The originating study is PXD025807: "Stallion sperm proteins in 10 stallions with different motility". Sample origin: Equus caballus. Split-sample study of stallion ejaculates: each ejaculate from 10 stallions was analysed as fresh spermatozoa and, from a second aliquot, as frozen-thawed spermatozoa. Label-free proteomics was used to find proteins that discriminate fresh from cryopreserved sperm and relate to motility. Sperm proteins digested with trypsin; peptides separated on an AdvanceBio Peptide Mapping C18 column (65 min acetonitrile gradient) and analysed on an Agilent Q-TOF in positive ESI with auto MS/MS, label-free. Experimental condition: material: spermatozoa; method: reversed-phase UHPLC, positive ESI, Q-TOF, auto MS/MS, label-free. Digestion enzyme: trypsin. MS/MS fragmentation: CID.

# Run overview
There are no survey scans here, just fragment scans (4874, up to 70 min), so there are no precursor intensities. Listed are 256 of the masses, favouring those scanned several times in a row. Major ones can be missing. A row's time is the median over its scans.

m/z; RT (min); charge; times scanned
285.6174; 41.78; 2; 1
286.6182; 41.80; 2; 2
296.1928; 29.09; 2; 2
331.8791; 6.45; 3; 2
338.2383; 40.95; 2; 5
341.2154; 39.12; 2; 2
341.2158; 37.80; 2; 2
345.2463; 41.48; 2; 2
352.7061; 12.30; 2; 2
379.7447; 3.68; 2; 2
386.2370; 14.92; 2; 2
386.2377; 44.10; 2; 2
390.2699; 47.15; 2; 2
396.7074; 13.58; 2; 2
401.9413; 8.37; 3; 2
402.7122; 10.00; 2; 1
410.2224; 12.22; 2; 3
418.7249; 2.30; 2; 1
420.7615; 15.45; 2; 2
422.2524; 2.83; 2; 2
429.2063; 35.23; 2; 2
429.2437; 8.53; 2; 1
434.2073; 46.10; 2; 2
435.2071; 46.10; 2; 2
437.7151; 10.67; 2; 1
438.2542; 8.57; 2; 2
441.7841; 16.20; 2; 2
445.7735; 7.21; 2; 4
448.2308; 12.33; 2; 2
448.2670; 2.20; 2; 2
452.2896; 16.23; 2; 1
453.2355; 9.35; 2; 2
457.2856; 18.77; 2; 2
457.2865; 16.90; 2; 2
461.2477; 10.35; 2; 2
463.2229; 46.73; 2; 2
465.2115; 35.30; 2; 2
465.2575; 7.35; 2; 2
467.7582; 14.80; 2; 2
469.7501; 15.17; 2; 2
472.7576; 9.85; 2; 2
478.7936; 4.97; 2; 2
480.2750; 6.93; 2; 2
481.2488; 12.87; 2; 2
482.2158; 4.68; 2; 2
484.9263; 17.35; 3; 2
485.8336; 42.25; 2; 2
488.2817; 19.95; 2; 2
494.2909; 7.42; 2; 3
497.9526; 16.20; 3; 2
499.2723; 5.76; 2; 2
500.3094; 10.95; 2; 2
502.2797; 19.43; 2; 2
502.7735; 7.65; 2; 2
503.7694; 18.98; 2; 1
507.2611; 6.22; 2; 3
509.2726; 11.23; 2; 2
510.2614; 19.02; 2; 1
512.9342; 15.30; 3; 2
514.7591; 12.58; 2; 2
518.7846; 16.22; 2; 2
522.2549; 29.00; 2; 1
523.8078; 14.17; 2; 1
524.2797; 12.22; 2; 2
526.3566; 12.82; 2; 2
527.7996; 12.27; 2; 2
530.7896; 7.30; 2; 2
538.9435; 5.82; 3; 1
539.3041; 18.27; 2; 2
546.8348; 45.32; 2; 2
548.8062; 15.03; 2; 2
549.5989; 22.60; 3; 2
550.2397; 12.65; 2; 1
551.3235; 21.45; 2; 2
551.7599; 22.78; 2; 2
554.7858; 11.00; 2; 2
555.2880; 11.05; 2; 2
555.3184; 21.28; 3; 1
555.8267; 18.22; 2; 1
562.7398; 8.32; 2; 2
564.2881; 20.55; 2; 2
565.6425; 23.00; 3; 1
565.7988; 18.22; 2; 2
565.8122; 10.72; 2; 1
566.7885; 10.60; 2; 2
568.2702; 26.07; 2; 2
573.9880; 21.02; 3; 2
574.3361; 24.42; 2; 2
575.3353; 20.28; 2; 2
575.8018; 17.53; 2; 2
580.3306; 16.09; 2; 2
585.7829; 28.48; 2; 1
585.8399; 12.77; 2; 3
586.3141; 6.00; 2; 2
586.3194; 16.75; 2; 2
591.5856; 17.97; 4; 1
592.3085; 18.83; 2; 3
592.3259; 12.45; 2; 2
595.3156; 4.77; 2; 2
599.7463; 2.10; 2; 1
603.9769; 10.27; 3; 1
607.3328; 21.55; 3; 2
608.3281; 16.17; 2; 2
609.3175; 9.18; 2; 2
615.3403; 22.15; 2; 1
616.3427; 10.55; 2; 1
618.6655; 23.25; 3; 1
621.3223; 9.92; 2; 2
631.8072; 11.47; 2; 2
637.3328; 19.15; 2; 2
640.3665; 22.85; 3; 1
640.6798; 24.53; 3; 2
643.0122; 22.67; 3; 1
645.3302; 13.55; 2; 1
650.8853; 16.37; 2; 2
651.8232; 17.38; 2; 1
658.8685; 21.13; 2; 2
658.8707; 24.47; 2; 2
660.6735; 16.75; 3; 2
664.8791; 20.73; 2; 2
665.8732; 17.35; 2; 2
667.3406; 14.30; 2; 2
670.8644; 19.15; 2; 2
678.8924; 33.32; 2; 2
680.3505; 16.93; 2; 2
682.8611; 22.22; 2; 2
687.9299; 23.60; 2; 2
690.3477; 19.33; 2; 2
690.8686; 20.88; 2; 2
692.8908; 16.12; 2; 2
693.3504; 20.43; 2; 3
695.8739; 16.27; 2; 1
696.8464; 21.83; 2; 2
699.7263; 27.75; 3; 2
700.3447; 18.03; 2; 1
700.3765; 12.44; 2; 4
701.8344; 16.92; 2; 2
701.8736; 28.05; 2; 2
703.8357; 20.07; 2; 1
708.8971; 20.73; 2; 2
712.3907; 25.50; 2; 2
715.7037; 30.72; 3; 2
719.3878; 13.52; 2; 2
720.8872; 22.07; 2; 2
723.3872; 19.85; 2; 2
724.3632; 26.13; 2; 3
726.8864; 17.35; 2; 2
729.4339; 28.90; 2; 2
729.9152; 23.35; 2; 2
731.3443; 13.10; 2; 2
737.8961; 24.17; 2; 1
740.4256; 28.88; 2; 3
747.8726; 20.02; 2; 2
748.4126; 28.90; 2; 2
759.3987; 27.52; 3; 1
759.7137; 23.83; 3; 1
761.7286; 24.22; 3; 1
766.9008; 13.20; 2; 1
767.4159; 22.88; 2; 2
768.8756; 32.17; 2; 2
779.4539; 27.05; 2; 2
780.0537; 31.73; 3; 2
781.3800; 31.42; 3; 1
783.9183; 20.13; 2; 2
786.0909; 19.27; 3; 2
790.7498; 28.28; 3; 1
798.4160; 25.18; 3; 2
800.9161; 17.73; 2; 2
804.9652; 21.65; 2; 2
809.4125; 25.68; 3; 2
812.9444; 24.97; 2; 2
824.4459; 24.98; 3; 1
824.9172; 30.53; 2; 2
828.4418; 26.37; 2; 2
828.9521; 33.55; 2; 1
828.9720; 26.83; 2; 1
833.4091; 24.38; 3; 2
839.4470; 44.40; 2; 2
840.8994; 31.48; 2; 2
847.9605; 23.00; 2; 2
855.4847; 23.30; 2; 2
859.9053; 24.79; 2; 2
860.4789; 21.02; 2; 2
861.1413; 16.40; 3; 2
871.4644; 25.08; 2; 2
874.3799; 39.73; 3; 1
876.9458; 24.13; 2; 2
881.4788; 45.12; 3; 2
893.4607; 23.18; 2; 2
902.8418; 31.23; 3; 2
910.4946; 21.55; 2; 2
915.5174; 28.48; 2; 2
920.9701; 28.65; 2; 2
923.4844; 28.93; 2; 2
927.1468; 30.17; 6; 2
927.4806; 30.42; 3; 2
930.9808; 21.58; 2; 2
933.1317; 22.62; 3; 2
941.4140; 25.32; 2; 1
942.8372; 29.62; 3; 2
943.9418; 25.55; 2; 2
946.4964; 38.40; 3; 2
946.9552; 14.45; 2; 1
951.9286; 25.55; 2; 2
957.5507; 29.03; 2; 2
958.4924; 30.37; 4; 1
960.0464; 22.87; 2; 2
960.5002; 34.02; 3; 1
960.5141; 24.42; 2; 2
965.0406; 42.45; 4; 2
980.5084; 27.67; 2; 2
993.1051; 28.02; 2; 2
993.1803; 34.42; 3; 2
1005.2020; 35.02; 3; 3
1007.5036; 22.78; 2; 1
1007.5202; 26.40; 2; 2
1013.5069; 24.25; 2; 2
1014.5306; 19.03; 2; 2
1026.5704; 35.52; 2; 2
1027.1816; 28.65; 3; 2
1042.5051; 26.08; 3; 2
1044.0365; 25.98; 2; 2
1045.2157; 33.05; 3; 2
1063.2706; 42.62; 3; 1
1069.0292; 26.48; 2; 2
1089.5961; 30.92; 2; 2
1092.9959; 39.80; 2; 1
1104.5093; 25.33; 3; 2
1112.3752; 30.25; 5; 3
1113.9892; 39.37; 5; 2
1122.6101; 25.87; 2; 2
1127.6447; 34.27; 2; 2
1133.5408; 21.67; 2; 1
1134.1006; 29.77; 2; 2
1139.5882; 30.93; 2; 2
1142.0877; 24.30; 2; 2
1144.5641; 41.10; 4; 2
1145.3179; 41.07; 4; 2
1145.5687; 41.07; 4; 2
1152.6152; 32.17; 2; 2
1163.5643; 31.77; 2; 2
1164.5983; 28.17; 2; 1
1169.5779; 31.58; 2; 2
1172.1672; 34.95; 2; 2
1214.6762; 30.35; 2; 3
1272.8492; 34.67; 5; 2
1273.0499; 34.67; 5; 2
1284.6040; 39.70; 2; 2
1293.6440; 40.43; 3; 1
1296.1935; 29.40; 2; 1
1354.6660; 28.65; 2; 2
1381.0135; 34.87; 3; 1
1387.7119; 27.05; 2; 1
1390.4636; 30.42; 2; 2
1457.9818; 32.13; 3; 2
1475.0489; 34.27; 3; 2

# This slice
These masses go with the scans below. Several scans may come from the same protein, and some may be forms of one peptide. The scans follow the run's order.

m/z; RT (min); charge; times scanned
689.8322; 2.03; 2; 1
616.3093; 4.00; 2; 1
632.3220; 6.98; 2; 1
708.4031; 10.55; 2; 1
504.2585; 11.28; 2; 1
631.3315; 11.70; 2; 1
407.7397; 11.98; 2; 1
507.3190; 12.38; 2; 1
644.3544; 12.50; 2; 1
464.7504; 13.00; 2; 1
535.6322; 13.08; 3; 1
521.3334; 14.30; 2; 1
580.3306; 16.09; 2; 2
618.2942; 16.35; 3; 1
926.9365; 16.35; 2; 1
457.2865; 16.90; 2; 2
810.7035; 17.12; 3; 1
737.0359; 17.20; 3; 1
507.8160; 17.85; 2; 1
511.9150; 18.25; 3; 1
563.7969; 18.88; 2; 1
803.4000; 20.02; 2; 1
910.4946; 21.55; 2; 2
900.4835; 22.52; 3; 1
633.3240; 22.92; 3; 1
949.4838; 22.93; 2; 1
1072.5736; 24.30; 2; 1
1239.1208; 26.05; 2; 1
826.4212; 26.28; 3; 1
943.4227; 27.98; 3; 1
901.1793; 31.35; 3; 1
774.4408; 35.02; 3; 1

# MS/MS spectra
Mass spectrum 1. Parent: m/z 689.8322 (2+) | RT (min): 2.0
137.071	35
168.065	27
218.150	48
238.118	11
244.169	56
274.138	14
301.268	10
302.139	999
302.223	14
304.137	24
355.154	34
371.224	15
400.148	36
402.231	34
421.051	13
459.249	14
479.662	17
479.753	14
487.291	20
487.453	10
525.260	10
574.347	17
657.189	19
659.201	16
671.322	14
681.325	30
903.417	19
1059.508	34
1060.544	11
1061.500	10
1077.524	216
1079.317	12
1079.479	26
Best hit: ESGGFKPESGSPAK with an M+1 precursor
Confidence: about even
From: Membrane-associated guanylate kinase, WW and PDZ domain-containing protein 3 (MAGI3, A0A3Q2GVZ7), if the peptide is right
Ion assignments:
  218.150 y2
  402.231 y4
  459.249 y5

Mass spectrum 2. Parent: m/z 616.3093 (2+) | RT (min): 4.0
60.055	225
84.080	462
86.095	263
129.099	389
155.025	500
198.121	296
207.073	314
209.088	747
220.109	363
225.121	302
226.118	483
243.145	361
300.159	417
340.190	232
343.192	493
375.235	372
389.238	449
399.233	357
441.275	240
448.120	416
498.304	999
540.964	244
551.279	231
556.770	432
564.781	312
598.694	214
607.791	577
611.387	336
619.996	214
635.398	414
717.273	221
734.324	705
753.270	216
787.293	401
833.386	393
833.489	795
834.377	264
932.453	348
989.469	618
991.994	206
Best hit: NKGVVLGGC(cam)GDR
Confidence: highly likely
From: 4-aminobutyrate aminotransferase, mitochondrial (ABAT, A0A5F5PIM6)
Ion assignments:
  84.080 immonium K-17
  86.095 immonium L/I
  226.118 b2-17
  243.145 b2
  399.233 b4
  498.304 b5
  607.791 precursor-17^2+
  611.387 b6
  734.324 y7
  833.386 y8
  932.453 y9
  989.469 y10

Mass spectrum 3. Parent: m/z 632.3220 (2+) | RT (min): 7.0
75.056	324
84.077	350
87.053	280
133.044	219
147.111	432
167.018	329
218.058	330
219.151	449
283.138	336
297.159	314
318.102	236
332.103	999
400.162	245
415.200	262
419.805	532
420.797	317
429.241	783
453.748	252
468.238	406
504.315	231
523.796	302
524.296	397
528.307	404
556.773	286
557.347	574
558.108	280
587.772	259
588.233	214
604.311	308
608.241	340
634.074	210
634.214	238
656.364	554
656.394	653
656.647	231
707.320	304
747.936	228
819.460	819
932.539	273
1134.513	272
Best hit: GC(cam)NLYVKPNAK
Confidence: almost certain
From: Sperm acrosome associated 5 (LOC100061578, F6YP75)
Ion assignments:
  87.053 immonium N
  147.111 y1
  218.058 b2
  283.138 internal PNA
  332.103 b3
  429.241 y4
  504.315 internal LYVK
  523.796 y9^2+
  524.296 y9^2+ isotope
  557.347 y5
  608.241 b5
  656.394 y6
  707.320 b6
  819.460 y7
  932.539 y8

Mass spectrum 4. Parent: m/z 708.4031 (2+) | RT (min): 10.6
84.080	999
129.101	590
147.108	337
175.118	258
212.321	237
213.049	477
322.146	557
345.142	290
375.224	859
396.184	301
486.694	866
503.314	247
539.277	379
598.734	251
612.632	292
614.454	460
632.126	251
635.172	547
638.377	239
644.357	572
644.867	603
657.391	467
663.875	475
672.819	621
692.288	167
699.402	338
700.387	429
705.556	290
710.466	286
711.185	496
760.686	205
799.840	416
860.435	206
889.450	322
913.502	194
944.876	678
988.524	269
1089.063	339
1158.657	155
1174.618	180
Best hit: KLSVVEQEKIDK
Confidence: more likely than not
Lower-ranked matches: KISVVEQEKIDK (less likely)
From: phosphopyruvate hydratase (ENO1, A0A3Q2IEM4)
Ion assignments, assuming the first:
  84.080 immonium K-17
  129.101 y1-18
  375.224 y3
  503.314 y4
  638.377 b6-18
  644.357 y11^2+
  699.402 precursor-18^2+
  889.450 y7
  913.502 b8
  988.524 y8
  1174.618 y10

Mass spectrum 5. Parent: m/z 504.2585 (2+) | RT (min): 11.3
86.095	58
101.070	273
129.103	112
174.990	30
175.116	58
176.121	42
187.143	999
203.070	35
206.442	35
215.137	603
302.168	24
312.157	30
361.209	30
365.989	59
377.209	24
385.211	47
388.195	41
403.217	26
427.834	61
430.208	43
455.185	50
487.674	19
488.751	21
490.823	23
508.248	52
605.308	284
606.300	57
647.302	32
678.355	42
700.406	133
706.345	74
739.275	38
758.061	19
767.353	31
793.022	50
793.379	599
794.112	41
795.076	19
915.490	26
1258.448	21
Best hit: TISTPMTTR
Confidence: almost certain
From: Aquaporin-3 (AQP7, A0A9L0QZ63)
Ion assignments:
  86.095 immonium L/I
  175.116 y1
  187.143 a2
  215.137 b2
  302.168 b3
  377.209 y3
  385.211 b4-18
  388.195 y7-18^2+
  403.217 b4
  508.248 y4
  605.308 y5
  706.345 y6
  793.379 y7

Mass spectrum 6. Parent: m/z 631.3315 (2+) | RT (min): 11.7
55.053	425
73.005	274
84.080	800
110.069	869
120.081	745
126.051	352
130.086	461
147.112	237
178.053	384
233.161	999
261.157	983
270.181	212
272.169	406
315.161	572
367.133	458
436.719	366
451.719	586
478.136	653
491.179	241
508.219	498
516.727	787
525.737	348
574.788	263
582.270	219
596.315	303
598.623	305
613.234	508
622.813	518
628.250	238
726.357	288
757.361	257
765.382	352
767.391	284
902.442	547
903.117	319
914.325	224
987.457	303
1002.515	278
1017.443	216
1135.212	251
Best hit: LFVHNDFNKK
Confidence: almost certain
From: tryptase (LOC100067932, F6UD89)
Ion assignments:
  84.080 immonium K-17
  110.069 immonium H
  120.081 immonium F
  130.086 y1-17
  147.112 y1
  233.161 a2
  261.157 b2
  367.133 internal HND
  451.719 y7^2+
  574.788 y9^2+
  622.813 precursor-17^2+
  726.357 b6
  765.382 y6
  902.442 y7
  987.457 b8

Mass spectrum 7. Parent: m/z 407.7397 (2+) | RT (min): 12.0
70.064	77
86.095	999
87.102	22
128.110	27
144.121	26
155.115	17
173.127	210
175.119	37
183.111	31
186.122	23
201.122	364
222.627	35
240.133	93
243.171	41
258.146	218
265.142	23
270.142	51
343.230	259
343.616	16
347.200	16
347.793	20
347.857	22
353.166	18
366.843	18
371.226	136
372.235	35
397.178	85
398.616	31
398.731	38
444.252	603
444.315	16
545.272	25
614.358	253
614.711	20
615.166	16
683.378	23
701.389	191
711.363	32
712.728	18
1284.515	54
Best hit: LSGLPATR
Confidence: almost certain
From: L-lactate dehydrogenase (LDHC, A0A5F5PIH4)
Ion assignments:
  70.064 immonium P
  86.095 immonium L/I
  173.127 a2
  175.119 y1
  183.111 b2-18
  201.122 b2
  222.627 y4^2+
  240.133 b3-18
  258.146 b3
  270.142 internal PAT
  343.230 a4
  347.200 y3
  371.226 b4
  398.731 precursor-18^2+
  444.252 y4
  614.358 y6
  683.378 y7-18
  701.389 y7

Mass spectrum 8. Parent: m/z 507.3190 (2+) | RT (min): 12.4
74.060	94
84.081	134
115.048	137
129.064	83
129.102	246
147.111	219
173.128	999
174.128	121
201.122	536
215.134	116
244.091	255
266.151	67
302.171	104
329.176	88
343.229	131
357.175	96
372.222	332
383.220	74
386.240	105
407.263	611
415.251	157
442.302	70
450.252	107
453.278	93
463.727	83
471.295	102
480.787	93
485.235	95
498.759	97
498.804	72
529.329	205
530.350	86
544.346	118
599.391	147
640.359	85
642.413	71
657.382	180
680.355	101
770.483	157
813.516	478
Best hit: TVTIKVPQK
Confidence: almost certain
From: Aldehyde dehydrogenase, mitochondrial (ALDH2, P12762)
Ion assignments:
  74.060 a1
  84.081 immonium K-17
  129.102 y1-18
  147.111 y1
  173.128 a2
  201.122 b2
  302.171 b3
  372.222 y3
  407.263 y7^2+
  415.251 b4
  442.302 internal VTIK
  453.278 y4-18
  471.295 y4
  498.804 precursor-17^2+
  599.391 y5
  642.413 b6
  813.516 y7
Likely interfering peptide: GGEIQPVSVK [z=2] - b2 115.048, b3 244.091, b4 357.175, b5 485.235, y5 529.329

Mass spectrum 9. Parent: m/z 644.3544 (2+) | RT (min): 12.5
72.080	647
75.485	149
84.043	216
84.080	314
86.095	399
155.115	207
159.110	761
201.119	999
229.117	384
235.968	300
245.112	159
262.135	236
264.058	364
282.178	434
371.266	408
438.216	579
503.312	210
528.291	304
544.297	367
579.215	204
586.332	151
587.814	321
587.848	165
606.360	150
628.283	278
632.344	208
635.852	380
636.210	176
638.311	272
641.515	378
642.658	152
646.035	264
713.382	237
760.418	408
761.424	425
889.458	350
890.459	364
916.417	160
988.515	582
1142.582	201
Best hit: LSVVEQEKIDK
Confidence: more likely than not
Lower-ranked matches: ISVVEQEKIDK (less likely)
From: phosphopyruvate hydratase (ENO1, A0A3Q2IEM4)
Ion assignments, assuming the first:
  72.080 immonium V
  84.043 immonium E-18
  84.080 immonium K-17
  86.095 immonium L/I
  201.119 b2
  245.112 y2-17
  262.135 y2
  282.178 b3-18
  503.312 y4
  528.291 b5
  544.297 y9^2+
  587.814 y10^2+
  632.344 y5
  635.852 precursor-17^2+
  760.418 y6
  889.458 y7
  890.459 y7 isotope
  988.515 y8

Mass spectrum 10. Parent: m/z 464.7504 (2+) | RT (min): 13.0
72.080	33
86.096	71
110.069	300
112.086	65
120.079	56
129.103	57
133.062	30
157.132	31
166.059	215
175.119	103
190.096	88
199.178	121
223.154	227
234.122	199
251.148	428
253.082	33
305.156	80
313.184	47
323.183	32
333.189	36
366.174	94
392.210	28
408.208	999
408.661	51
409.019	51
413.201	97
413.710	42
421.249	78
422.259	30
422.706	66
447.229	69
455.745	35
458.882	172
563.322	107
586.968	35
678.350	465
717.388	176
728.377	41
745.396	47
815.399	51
Best hit: LHDQLFR
Confidence: highly likely
From: Actin related protein T3 (ACTRT3, A0A3Q2HJJ5)
Ion assignments:
  86.096 immonium L/I
  110.069 immonium H
  112.086 immonium R-17
  120.079 immonium F
  175.119 y1
  223.154 a2
  251.148 b2
  305.156 y2-17
  366.174 b3
  408.208 y6^2+
  455.745 precursor-18^2+
  563.322 y4
  678.350 y5

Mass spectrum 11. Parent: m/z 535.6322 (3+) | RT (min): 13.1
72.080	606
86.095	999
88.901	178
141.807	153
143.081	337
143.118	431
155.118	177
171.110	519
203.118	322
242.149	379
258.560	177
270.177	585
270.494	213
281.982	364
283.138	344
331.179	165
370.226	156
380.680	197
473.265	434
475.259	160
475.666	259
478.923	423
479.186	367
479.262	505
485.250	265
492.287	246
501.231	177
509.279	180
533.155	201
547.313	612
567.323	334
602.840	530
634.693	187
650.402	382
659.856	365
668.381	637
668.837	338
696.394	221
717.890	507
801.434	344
Best hit: GLVMAKPGTIQPHQK
Confidence: highly likely
From: Elongation factor Tu (TUFM, F7E244)
Ion assignments:
  72.080 immonium V
  86.095 immonium L/I
  143.118 a2
  171.110 b2
  270.177 b3
  331.179 internal MAK
  509.279 y4
  567.323 y10^2+
  602.840 y11^2+
  659.856 y12-17^2+
  717.890 y13^2+

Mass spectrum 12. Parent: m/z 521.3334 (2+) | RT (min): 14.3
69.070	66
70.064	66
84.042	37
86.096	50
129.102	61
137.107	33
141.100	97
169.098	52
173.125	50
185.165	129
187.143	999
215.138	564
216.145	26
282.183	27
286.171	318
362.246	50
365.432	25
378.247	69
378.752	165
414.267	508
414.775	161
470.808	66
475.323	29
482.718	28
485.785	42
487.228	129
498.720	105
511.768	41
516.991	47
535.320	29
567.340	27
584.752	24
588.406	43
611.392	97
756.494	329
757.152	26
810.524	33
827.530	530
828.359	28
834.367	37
Best hit: TIAPALISKK
Confidence: almost certain
From: phosphopyruvate hydratase (ENO1, A0A3Q2IEM4)
Ion assignments:
  70.064 immonium P
  86.096 immonium L/I
  129.102 y1-18
  169.098 internal AP
  187.143 a2
  215.138 b2
  286.171 b3
  362.246 y3
  378.752 y7^2+
  414.267 y8^2+
  470.808 y9^2+
  475.323 y4
  567.340 b6
  588.406 y5
  756.494 y7
  827.530 y8

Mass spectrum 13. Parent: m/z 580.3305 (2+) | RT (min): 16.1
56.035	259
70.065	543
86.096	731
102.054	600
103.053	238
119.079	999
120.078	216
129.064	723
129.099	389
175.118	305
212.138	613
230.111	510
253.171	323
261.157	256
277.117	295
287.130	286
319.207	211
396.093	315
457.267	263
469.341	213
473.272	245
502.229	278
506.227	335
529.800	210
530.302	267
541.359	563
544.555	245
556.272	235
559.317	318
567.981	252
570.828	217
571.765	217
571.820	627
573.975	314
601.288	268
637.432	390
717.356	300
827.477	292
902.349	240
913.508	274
Best hit: TQEFLLRPR
Confidence: almost certain
From: Jacalin-type lectin domain-containing protein (A0A3Q2GVZ5)
Ion assignments:
  70.065 immonium P
  86.096 immonium L/I
  102.054 immonium E
  120.078 immonium F
  175.118 y1
  230.111 b2
  319.207 y5-17^2+
  457.267 y7-17^2+
  506.227 b4
  529.800 y8^2+
  530.302 y8^2+ isotope
  541.359 y4
  571.820 precursor-17^2+
  601.288 b5-18
  913.508 y7-17

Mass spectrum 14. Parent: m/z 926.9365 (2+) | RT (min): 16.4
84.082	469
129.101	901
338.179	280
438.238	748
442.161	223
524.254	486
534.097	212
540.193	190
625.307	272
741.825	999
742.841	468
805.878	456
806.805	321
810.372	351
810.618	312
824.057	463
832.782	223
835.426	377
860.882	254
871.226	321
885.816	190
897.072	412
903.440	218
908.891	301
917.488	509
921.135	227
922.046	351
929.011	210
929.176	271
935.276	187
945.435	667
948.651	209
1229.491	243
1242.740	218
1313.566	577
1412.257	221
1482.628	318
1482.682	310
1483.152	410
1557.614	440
Best hit: LEKPTEHSMMMTVYR
Confidence: highly likely
From: tryptase (LOC100067932, F6UD89)
Ion assignments:
  338.179 y2
  741.825 y12^2+
  805.878 y13^2+
  835.426 b7
  1482.628 y12

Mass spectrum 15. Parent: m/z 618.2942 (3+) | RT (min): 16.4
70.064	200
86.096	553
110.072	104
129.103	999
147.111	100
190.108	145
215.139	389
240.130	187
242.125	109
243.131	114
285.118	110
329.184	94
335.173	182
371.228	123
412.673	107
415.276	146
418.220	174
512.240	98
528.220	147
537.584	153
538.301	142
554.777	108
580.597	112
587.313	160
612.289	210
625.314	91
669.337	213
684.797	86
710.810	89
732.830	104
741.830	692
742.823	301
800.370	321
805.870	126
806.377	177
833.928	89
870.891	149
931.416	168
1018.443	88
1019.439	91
Best hit: LEKPTEHSMMMTVYR
Confidence: almost certain
From: tryptase (LOC100067932, F6UD89)
Ion assignments:
  70.064 immonium P
  86.096 immonium L/I
  110.072 immonium H
  215.139 a2
  243.131 b2
  335.173 y5^2+
  371.228 b3
  418.220 b7^2+
  537.584 y13^3+
  538.301 y4
  580.597 y14^3+
  612.289 precursor-18^3+
  669.337 y5
  684.797 y11-17^2+
  732.830 y12-18^2+
  741.830 y12^2+
  800.370 y6
  805.870 y13^2+
  806.377 y13^2+ isotope
  931.416 y7
  1018.443 y8
  1019.439 y8 isotope

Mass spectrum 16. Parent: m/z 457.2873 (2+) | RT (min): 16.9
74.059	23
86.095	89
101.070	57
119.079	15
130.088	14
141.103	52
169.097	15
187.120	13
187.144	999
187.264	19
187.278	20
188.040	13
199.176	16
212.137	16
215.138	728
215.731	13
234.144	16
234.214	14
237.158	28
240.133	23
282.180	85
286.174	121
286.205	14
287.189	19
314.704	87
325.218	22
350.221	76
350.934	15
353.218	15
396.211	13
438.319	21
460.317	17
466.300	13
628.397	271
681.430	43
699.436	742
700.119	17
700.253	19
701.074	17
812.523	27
Relative to scan 12, this peptide measures about 128.09 Da lighter. The peaks in common include that scan's b2 and b3. Shifted by that mass, divided by the ion's charge: scan 12's y5 to 460.317 (y4 here), y7 to 628.397 (y6 here), y7^2+ to 314.704 (y6^2+ here), y8 to 699.436 (y7 here), y8^2+ to 350.221 (y7^2+ here).
Best hit: TIAPALISK
Confidence: almost certain
From: phosphopyruvate hydratase (ENO1, A0A3Q2IEM4)
Ion assignments:
  74.059 a1
  86.095 immonium L/I
  130.088 y1-17
  141.103 internal AP-28
  169.097 internal AP
  187.144 a2
  215.138 b2
  234.144 y2
  240.133 internal APA
  282.180 internal IAP
  286.174 b3
  314.704 y6^2+
  350.221 y7^2+
  353.218 internal IAPA
  460.317 y4
  628.397 y6
  681.430 y7-18
  699.436 y7
  812.523 y8

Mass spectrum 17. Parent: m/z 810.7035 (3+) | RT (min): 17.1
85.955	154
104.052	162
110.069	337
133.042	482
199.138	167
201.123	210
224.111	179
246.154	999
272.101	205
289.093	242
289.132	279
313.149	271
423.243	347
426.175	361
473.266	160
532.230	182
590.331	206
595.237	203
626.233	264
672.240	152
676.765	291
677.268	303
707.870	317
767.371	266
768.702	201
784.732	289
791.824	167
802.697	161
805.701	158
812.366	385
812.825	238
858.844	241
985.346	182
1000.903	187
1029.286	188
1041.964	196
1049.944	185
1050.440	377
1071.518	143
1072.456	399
Best hit: GAC(cam)KDSIDC(cam)EDITNHNILQAR
Confidence: about even
From: Zona pellucida binding protein 2 (ZPBP2, F6XUY7), if the peptide is right
Ion assignments:
  110.069 immonium H
  133.042 immonium C(cam)
  246.154 y2
  289.093 b3
  590.331 y10^2+
  626.233 b11^2+
  858.844 b15^2+
  1071.518 y18^2+

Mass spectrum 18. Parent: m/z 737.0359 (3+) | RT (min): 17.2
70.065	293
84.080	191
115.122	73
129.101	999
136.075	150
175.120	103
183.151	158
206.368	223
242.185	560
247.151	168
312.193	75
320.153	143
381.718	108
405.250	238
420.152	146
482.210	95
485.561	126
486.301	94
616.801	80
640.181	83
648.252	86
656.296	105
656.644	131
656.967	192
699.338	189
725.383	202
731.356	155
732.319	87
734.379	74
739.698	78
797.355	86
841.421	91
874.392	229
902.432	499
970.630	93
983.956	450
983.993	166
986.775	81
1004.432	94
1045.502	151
Best hit: LKYPLEEFGKENQQEEAR with an M+1 precursor
Confidence: more likely than not
From: 4-aminobutyrate aminotransferase, mitochondrial (ABAT, A0A5F5PIM6), if the peptide is right
Ion assignments:
  70.065 immonium P
  84.080 immonium K-17
  136.075 immonium Y
  175.120 y1
  242.185 b2
  405.250 b3
  797.355 y13^2+
  874.392 y7
  902.432 y15^2+
  983.956 y16^2+

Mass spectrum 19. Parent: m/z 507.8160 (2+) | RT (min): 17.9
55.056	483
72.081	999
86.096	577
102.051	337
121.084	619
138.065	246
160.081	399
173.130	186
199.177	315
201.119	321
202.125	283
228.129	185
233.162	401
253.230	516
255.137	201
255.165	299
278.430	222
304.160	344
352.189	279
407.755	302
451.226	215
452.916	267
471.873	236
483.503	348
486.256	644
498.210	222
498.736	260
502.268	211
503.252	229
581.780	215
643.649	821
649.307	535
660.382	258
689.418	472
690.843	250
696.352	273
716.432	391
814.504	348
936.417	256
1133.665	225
Best hit: SLVGEIIKR
Confidence: more likely than not
From: Nucleoside diphosphate kinase (NME2, A0A9L0SKQ6), if the peptide is right
Ion assignments:
  72.081 immonium V
  86.096 immonium L/I
  173.130 a2
  407.755 y7^2+
  486.256 b5
  814.504 y7

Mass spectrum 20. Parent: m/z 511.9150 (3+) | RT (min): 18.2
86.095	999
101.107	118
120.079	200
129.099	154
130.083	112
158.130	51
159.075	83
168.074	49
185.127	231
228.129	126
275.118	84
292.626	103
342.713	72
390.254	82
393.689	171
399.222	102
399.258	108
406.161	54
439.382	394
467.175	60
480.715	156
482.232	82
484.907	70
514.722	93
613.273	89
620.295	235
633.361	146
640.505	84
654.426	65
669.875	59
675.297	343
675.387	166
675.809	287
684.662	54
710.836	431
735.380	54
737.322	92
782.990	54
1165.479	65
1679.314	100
Best hit: LAALYDHHMGMFK
Confidence: highly likely
From: Cilia and flagella associated protein 276 (CFAP276, F6WJY6)
Ion assignments:
  86.095 immonium L/I
  101.107 immonium K
  120.079 immonium F
  129.099 y1-18
  130.083 y1-17
  185.127 b2
  406.161 internal HHM
  467.175 internal MGMF
  482.232 y4
  613.273 y5
  675.297 y11^2+
  710.836 y12^2+
  1165.479 y9

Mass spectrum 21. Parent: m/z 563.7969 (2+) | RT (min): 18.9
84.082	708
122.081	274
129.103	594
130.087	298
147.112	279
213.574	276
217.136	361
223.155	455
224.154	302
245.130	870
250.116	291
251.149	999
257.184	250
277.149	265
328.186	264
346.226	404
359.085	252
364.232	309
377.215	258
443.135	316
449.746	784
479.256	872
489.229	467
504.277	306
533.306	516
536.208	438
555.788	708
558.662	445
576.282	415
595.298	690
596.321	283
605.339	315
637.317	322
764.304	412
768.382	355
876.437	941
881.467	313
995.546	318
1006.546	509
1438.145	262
Best hit: HILDDVLCAK
Confidence: almost certain
From: Sperm acrosome associated 5 (LOC100061578, F6YP75)
Ion assignments:
  130.087 y1-17
  147.112 y1
  223.155 a2
  251.149 b2
  328.186 internal DVL
  346.226 b3-18
  364.232 b3
  479.256 b4
  533.306 y5
  576.282 b5-18
  876.437 y8

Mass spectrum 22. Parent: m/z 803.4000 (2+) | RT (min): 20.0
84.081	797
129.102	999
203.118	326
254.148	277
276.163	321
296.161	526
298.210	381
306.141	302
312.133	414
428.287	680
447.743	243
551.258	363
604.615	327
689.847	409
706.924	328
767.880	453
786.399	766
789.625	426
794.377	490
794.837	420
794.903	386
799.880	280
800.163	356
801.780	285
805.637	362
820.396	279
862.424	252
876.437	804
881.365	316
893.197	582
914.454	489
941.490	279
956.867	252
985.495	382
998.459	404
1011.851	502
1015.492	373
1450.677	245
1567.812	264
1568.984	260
Best hit: LASYWAQPQDALSR
Confidence: about even
From: Acylglycerol kinase, mitochondrial (AGK, F7DU11), if the peptide is right
Ion assignments:
  254.148 b3-18
  786.399 y7
  794.903 precursor-17^2+
  820.396 b7
  914.454 y8
  985.495 y9

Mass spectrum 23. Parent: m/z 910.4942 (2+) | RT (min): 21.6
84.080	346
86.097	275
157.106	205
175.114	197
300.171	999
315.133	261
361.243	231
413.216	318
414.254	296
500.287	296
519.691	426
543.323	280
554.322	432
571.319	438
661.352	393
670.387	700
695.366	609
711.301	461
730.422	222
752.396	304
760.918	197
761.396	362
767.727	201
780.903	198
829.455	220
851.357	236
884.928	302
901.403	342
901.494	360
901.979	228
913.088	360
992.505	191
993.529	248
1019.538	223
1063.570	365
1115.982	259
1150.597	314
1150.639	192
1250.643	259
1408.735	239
Best hit: RVQNYLYNVLERPR
Confidence: about even
From: Potassium voltage-gated channel subfamily Q member 5 (KCNQ5, A0A3Q2GWK2), if the peptide is right
Ion assignments:
  86.097 immonium L/I
  571.319 y9-18^2+
  661.352 b5
  670.387 y5
  901.494 precursor-18^2+
  901.979 precursor-17^2+
  1150.597 b9

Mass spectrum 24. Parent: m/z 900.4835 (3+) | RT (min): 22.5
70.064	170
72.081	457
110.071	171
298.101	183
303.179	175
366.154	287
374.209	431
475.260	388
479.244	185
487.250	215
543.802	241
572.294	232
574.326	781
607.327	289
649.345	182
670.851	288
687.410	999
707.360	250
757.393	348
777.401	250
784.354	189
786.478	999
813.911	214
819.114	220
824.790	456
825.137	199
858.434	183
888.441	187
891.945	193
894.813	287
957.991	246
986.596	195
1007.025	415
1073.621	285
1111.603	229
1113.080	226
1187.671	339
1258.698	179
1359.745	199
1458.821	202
Best hit: MPHIVASKDYVVTANSSLVIVTAGAR
Confidence: almost certain
From: L-lactate dehydrogenase (LDHAL6B, A0A9L0SXS2)
Ion assignments:
  70.064 immonium P
  72.081 immonium V
  110.071 immonium H
  303.179 y3
  366.154 b3
  374.209 y4
  475.260 y5
  479.244 b4
  574.326 y6
  649.345 b6
  670.851 b12^2+
  687.410 y7
  786.478 y8
  813.911 b15^2+
  891.945 b17-18^2+
  894.813 precursor-17^3+
  986.596 y10
  1007.025 b19^2+
  1073.621 y11
  1113.080 b21^2+
  1187.671 y12
  1258.698 y13
  1359.745 y14
  1458.821 y15

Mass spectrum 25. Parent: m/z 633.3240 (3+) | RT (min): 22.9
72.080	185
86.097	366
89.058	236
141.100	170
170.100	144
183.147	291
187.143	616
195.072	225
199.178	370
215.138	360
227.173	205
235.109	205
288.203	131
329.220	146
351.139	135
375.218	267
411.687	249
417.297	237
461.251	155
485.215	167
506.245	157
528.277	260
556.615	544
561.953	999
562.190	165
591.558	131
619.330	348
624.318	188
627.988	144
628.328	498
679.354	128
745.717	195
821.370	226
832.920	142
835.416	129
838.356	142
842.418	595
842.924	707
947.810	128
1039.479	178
Best hit: TLPAMHFVDHSFQVIR
Confidence: highly likely
From: Zona pellucida binding protein 2 (ZPBP2, F6XUY7)
Ion assignments:
  72.080 immonium V
  86.097 immonium L/I
  187.143 a2
  215.138 b2
  288.203 y2
  375.218 y6^2+
  561.953 y14^3+
  624.318 y10^2+
  842.418 y14^2+
  842.924 y14^2+ isotope

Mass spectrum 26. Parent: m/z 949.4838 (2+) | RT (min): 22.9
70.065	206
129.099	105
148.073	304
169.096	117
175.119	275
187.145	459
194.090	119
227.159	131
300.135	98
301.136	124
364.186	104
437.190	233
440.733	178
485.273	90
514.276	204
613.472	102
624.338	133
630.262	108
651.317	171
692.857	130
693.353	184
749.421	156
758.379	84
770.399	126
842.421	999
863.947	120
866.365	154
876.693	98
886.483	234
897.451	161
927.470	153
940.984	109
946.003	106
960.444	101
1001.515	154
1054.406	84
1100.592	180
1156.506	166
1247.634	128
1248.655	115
Best hit: TLPAMHFVDHSFQVIR
Confidence: almost certain
From: Zona pellucida binding protein 2 (ZPBP2, F6XUY7)
Ion assignments:
  70.065 immonium P
  169.096 internal PA
  175.119 y1
  187.145 a2
  300.135 internal PAM
  514.276 b5
  624.338 y10^2+
  651.317 b6
  692.857 y11^2+
  693.353 y11^2+ isotope
  749.421 y6
  758.379 y12^2+
  842.421 y14^2+
  886.483 y7
  897.451 b8
  940.984 precursor-17^2+
  1001.515 y8
  1100.592 y9
  1247.634 y10

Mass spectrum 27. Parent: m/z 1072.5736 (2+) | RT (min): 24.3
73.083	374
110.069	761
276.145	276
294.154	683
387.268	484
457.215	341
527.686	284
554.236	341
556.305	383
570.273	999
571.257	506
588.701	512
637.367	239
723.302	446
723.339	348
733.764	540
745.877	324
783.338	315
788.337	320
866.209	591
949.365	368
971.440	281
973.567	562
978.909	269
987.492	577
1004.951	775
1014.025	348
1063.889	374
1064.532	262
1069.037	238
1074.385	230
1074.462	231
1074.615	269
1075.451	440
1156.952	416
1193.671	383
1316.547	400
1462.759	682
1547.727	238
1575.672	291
Best hit: HGVYNPDKIFGVTTLDIVR
Confidence: highly likely
From: Malate dehydrogenase (MDH2, F6TYW4)
Ion assignments:
  110.069 immonium H
  276.145 b3-18
  294.154 b3
  387.268 y3
  457.215 b4
  554.236 b5-17
  571.257 b5
  783.338 b7
  973.567 y9

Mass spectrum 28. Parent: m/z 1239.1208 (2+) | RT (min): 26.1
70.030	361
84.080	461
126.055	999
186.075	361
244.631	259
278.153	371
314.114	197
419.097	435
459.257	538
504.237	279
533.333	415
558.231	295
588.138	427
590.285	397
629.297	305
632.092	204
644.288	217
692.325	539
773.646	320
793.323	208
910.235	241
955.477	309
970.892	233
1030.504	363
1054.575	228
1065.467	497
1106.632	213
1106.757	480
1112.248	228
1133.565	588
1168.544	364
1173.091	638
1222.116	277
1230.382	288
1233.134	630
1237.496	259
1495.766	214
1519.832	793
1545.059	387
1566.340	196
Best hit: MLDLYSQISSVPIGYNHPALMK
Confidence: about even
From: 4-aminobutyrate aminotransferase, mitochondrial (ABAT, A0A5F5PIM6), if the peptide is right
Ion assignments:
  84.080 immonium K-17
  278.153 y2
  1030.504 y9
  1495.766 y14-18

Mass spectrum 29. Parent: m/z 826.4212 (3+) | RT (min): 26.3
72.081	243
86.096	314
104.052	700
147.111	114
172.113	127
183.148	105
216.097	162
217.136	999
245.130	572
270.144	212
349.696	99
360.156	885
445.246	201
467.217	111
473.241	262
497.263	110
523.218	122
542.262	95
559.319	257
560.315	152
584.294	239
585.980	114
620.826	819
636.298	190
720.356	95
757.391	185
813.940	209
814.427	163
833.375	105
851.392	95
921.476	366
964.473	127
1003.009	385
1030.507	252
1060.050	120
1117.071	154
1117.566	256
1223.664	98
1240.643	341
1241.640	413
Best hit: MLDLYSQISSVPIGYNHPALMK
Confidence: highly likely
From: 4-aminobutyrate aminotransferase, mitochondrial (ABAT, A0A5F5PIM6)
Ion assignments:
  72.081 immonium V
  86.096 immonium L/I
  104.052 immonium M
  147.111 y1
  216.097 internal SQ
  217.136 a2
  245.130 b2
  360.156 b3
  445.246 y4-17
  473.241 b4
  559.319 y5
  620.826 y11^2+
  636.298 b5
  757.391 y14^2+
  813.940 y15^2+
  833.375 b7-18
  851.392 b7
  921.476 y17^2+
  964.473 b8
  1003.009 y18^2+
  1030.507 y9
  1117.071 y20^2+
  1117.566 y20^2+ isotope
  1240.643 y11
  1241.640 y11 isotope

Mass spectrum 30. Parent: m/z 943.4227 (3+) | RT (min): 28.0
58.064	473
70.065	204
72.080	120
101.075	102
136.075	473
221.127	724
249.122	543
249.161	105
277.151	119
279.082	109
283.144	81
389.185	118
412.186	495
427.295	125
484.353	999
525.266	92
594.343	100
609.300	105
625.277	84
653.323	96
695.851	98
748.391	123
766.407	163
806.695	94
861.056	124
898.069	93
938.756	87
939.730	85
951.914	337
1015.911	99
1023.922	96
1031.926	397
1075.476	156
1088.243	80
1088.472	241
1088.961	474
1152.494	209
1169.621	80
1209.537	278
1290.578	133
Best hit: TFYLQLC(cam)PSSDAREDLFC(cam)YWEK
Confidence: highly likely
From: Golgi associated RAB2B interactor family member 3 (GARIN3, A0A9L0SY79)
Ion assignments:
  70.065 immonium P
  136.075 immonium Y
  221.127 a2
  249.122 b2
  277.151 internal YL
  412.186 b3
  525.266 b4
  653.323 b5
  748.391 b6-18
  766.407 b6
  951.914 y15^2+
  1031.926 y16^2+
  1088.472 y17^2+
  1152.494 y18^2+
  1290.578 y20^2+

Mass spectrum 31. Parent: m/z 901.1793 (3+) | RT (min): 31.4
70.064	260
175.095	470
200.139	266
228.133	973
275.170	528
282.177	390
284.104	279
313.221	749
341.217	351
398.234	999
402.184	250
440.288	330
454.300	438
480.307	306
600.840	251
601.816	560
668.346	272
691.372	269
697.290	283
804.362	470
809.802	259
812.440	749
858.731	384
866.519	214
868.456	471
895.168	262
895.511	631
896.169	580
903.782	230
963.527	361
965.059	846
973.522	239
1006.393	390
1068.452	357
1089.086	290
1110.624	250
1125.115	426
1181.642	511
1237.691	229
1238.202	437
Best hit: NLLLAEVINVIKREDLLSNAAHAGK
Confidence: highly likely
From: 4-aminobutyrate aminotransferase, mitochondrial (ABAT, A0A5F5PIM6)
Ion assignments:
  200.139 a2
  228.133 b2
  275.170 y3
  313.221 a3
  341.217 b3
  454.300 b4
  668.346 y7
  691.372 y13^2+
  866.519 b8
  868.456 y9
  895.168 precursor-18^3+
  895.511 precursor-17^3+
  963.527 y10-18
  965.059 b17-18^2+
  1089.086 y20^2+
  1237.691 y23^2+
  1238.202 y23^2+ isotope

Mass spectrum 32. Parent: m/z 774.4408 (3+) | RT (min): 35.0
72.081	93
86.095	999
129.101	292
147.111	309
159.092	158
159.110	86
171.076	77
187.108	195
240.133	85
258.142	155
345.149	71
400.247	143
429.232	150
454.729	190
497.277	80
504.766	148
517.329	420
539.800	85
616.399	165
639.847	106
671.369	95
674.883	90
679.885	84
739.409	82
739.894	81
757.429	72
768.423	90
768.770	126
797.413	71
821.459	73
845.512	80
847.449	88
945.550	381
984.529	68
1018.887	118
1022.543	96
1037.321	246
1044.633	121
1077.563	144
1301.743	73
Best hit: LKGYTSWAIGLSVTDLVGSILK
Confidence: highly likely
From: L-lactate dehydrogenase (LDHC, A0A5F5PIH4)
Ion assignments:
  72.081 immonium V
  86.095 immonium L/I
  129.101 y1-18
  147.111 y1
  159.092 immonium W
  240.133 internal GLS-18
  258.142 internal GLS
  429.232 internal VTDL
  517.329 y5
  616.399 y6
  679.885 b13-18^2+
  739.409 b14^2+
  768.423 precursor-18^3+
  768.770 precursor-17^3+
  945.550 y9
  1022.543 b20-18^2+
  1044.633 y10
  1077.563 b10
  1301.743 y13

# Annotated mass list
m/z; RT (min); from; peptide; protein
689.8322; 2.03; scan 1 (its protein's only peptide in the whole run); ESGGFKPESGSPAK with an M+1 precursor (uncertain); MAGI3, if the peptide is right (rests on one peptide)
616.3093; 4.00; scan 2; NKGVVLGGC(cam)GDR; ABAT
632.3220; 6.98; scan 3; GC(cam)NLYVKPNAK; Sperm acrosome associated 5 (F6YP75)
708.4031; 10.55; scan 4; KLSVVEQEKIDK (I or L uncertain); ENO1
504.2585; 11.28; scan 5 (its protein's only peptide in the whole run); TISTPMTTR; AQP7 (rests on one peptide)
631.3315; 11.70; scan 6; LFVHNDFNKK; tryptase (F6UD89)
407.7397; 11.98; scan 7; LSGLPATR; LDHC
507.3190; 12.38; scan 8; TVTIKVPQK; ALDH2
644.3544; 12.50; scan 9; LSVVEQEKIDK (I or L uncertain); ENO1
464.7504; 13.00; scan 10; LHDQLFR; ACTRT3
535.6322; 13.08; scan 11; GLVMAKPGTIQPHQK; TUFM
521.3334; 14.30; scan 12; TIAPALISKK; ENO1
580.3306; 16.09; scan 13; TQEFLLRPR; Jacalin-type lectin domain-containing protein (A0A3Q2GVZ5)
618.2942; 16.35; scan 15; LEKPTEHSMMMTVYR; tryptase (F6UD89)
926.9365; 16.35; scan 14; LEKPTEHSMMMTVYR; tryptase (F6UD89)
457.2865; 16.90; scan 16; TIAPALISK; ENO1
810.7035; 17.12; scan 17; GAC(cam)KDSIDC(cam)EDITNHNILQAR (uncertain); ZPBP2, if the peptide is right
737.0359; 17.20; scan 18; LKYPLEEFGKENQQEEAR with an M+1 precursor (uncertain); ABAT, if the peptide is right
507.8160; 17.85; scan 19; SLVGEIIKR (uncertain); NME2, if the peptide is right
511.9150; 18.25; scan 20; LAALYDHHMGMFK; CFAP276
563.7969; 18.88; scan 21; HILDDVLCAK; Sperm acrosome associated 5 (F6YP75)
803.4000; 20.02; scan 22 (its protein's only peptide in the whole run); LASYWAQPQDALSR (uncertain); AGK, if the peptide is right (rests on one peptide)
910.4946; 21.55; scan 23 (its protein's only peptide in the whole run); RVQNYLYNVLERPR (only a guess); KCNQ5, if the peptide is right (rests on one peptide)
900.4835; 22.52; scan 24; MPHIVASKDYVVTANSSLVIVTAGAR; LDHAL6B
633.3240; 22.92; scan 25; TLPAMHFVDHSFQVIR; ZPBP2
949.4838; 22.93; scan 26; TLPAMHFVDHSFQVIR; ZPBP2
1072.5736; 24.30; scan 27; HGVYNPDKIFGVTTLDIVR; MDH2
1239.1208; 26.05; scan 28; MLDLYSQISSVPIGYNHPALMK (uncertain); ABAT, if the peptide is right
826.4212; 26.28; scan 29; MLDLYSQISSVPIGYNHPALMK; ABAT
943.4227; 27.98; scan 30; TFYLQLC(cam)PSSDAREDLFC(cam)YWEK; GARIN3
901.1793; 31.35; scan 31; NLLLAEVINVIKREDLLSNAAHAGK; ABAT
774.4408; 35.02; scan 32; LKGYTSWAIGLSVTDLVGSILK; LDHC

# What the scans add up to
- Scans 2, 29 and 31: 3 peptides of 4-aminobutyrate aminotransferase, mitochondrial (ABAT, A0A5F5PIM6). These scans cover residues 93-114, 389-413 and 459-470 of its 603 residues. Scans 18 and 28 may belong here too.
- Scans 3 and 21: 2 peptides of Sperm acrosome associated 5 (LOC100061578, F6YP75). These scans cover residues 107-116 and 146-156 of its 164 residues.
- Scans 4, 9, 12 and 16: 4 peptides of phosphopyruvate hydratase (ENO1, A0A3Q2IEM4). These scans cover residues 195-215 of its 557 residues.
- Scans 6, 14 and 15: 2 peptides of tryptase (LOC100067932, F6UD89). These scans cover residues 112-136 of its 345 residues.
- Scans 7 and 32: 2 peptides of L-lactate dehydrogenase (LDHC, A0A5F5PIH4). These scans cover residues 150-157 and 244-265 of its 332 residues.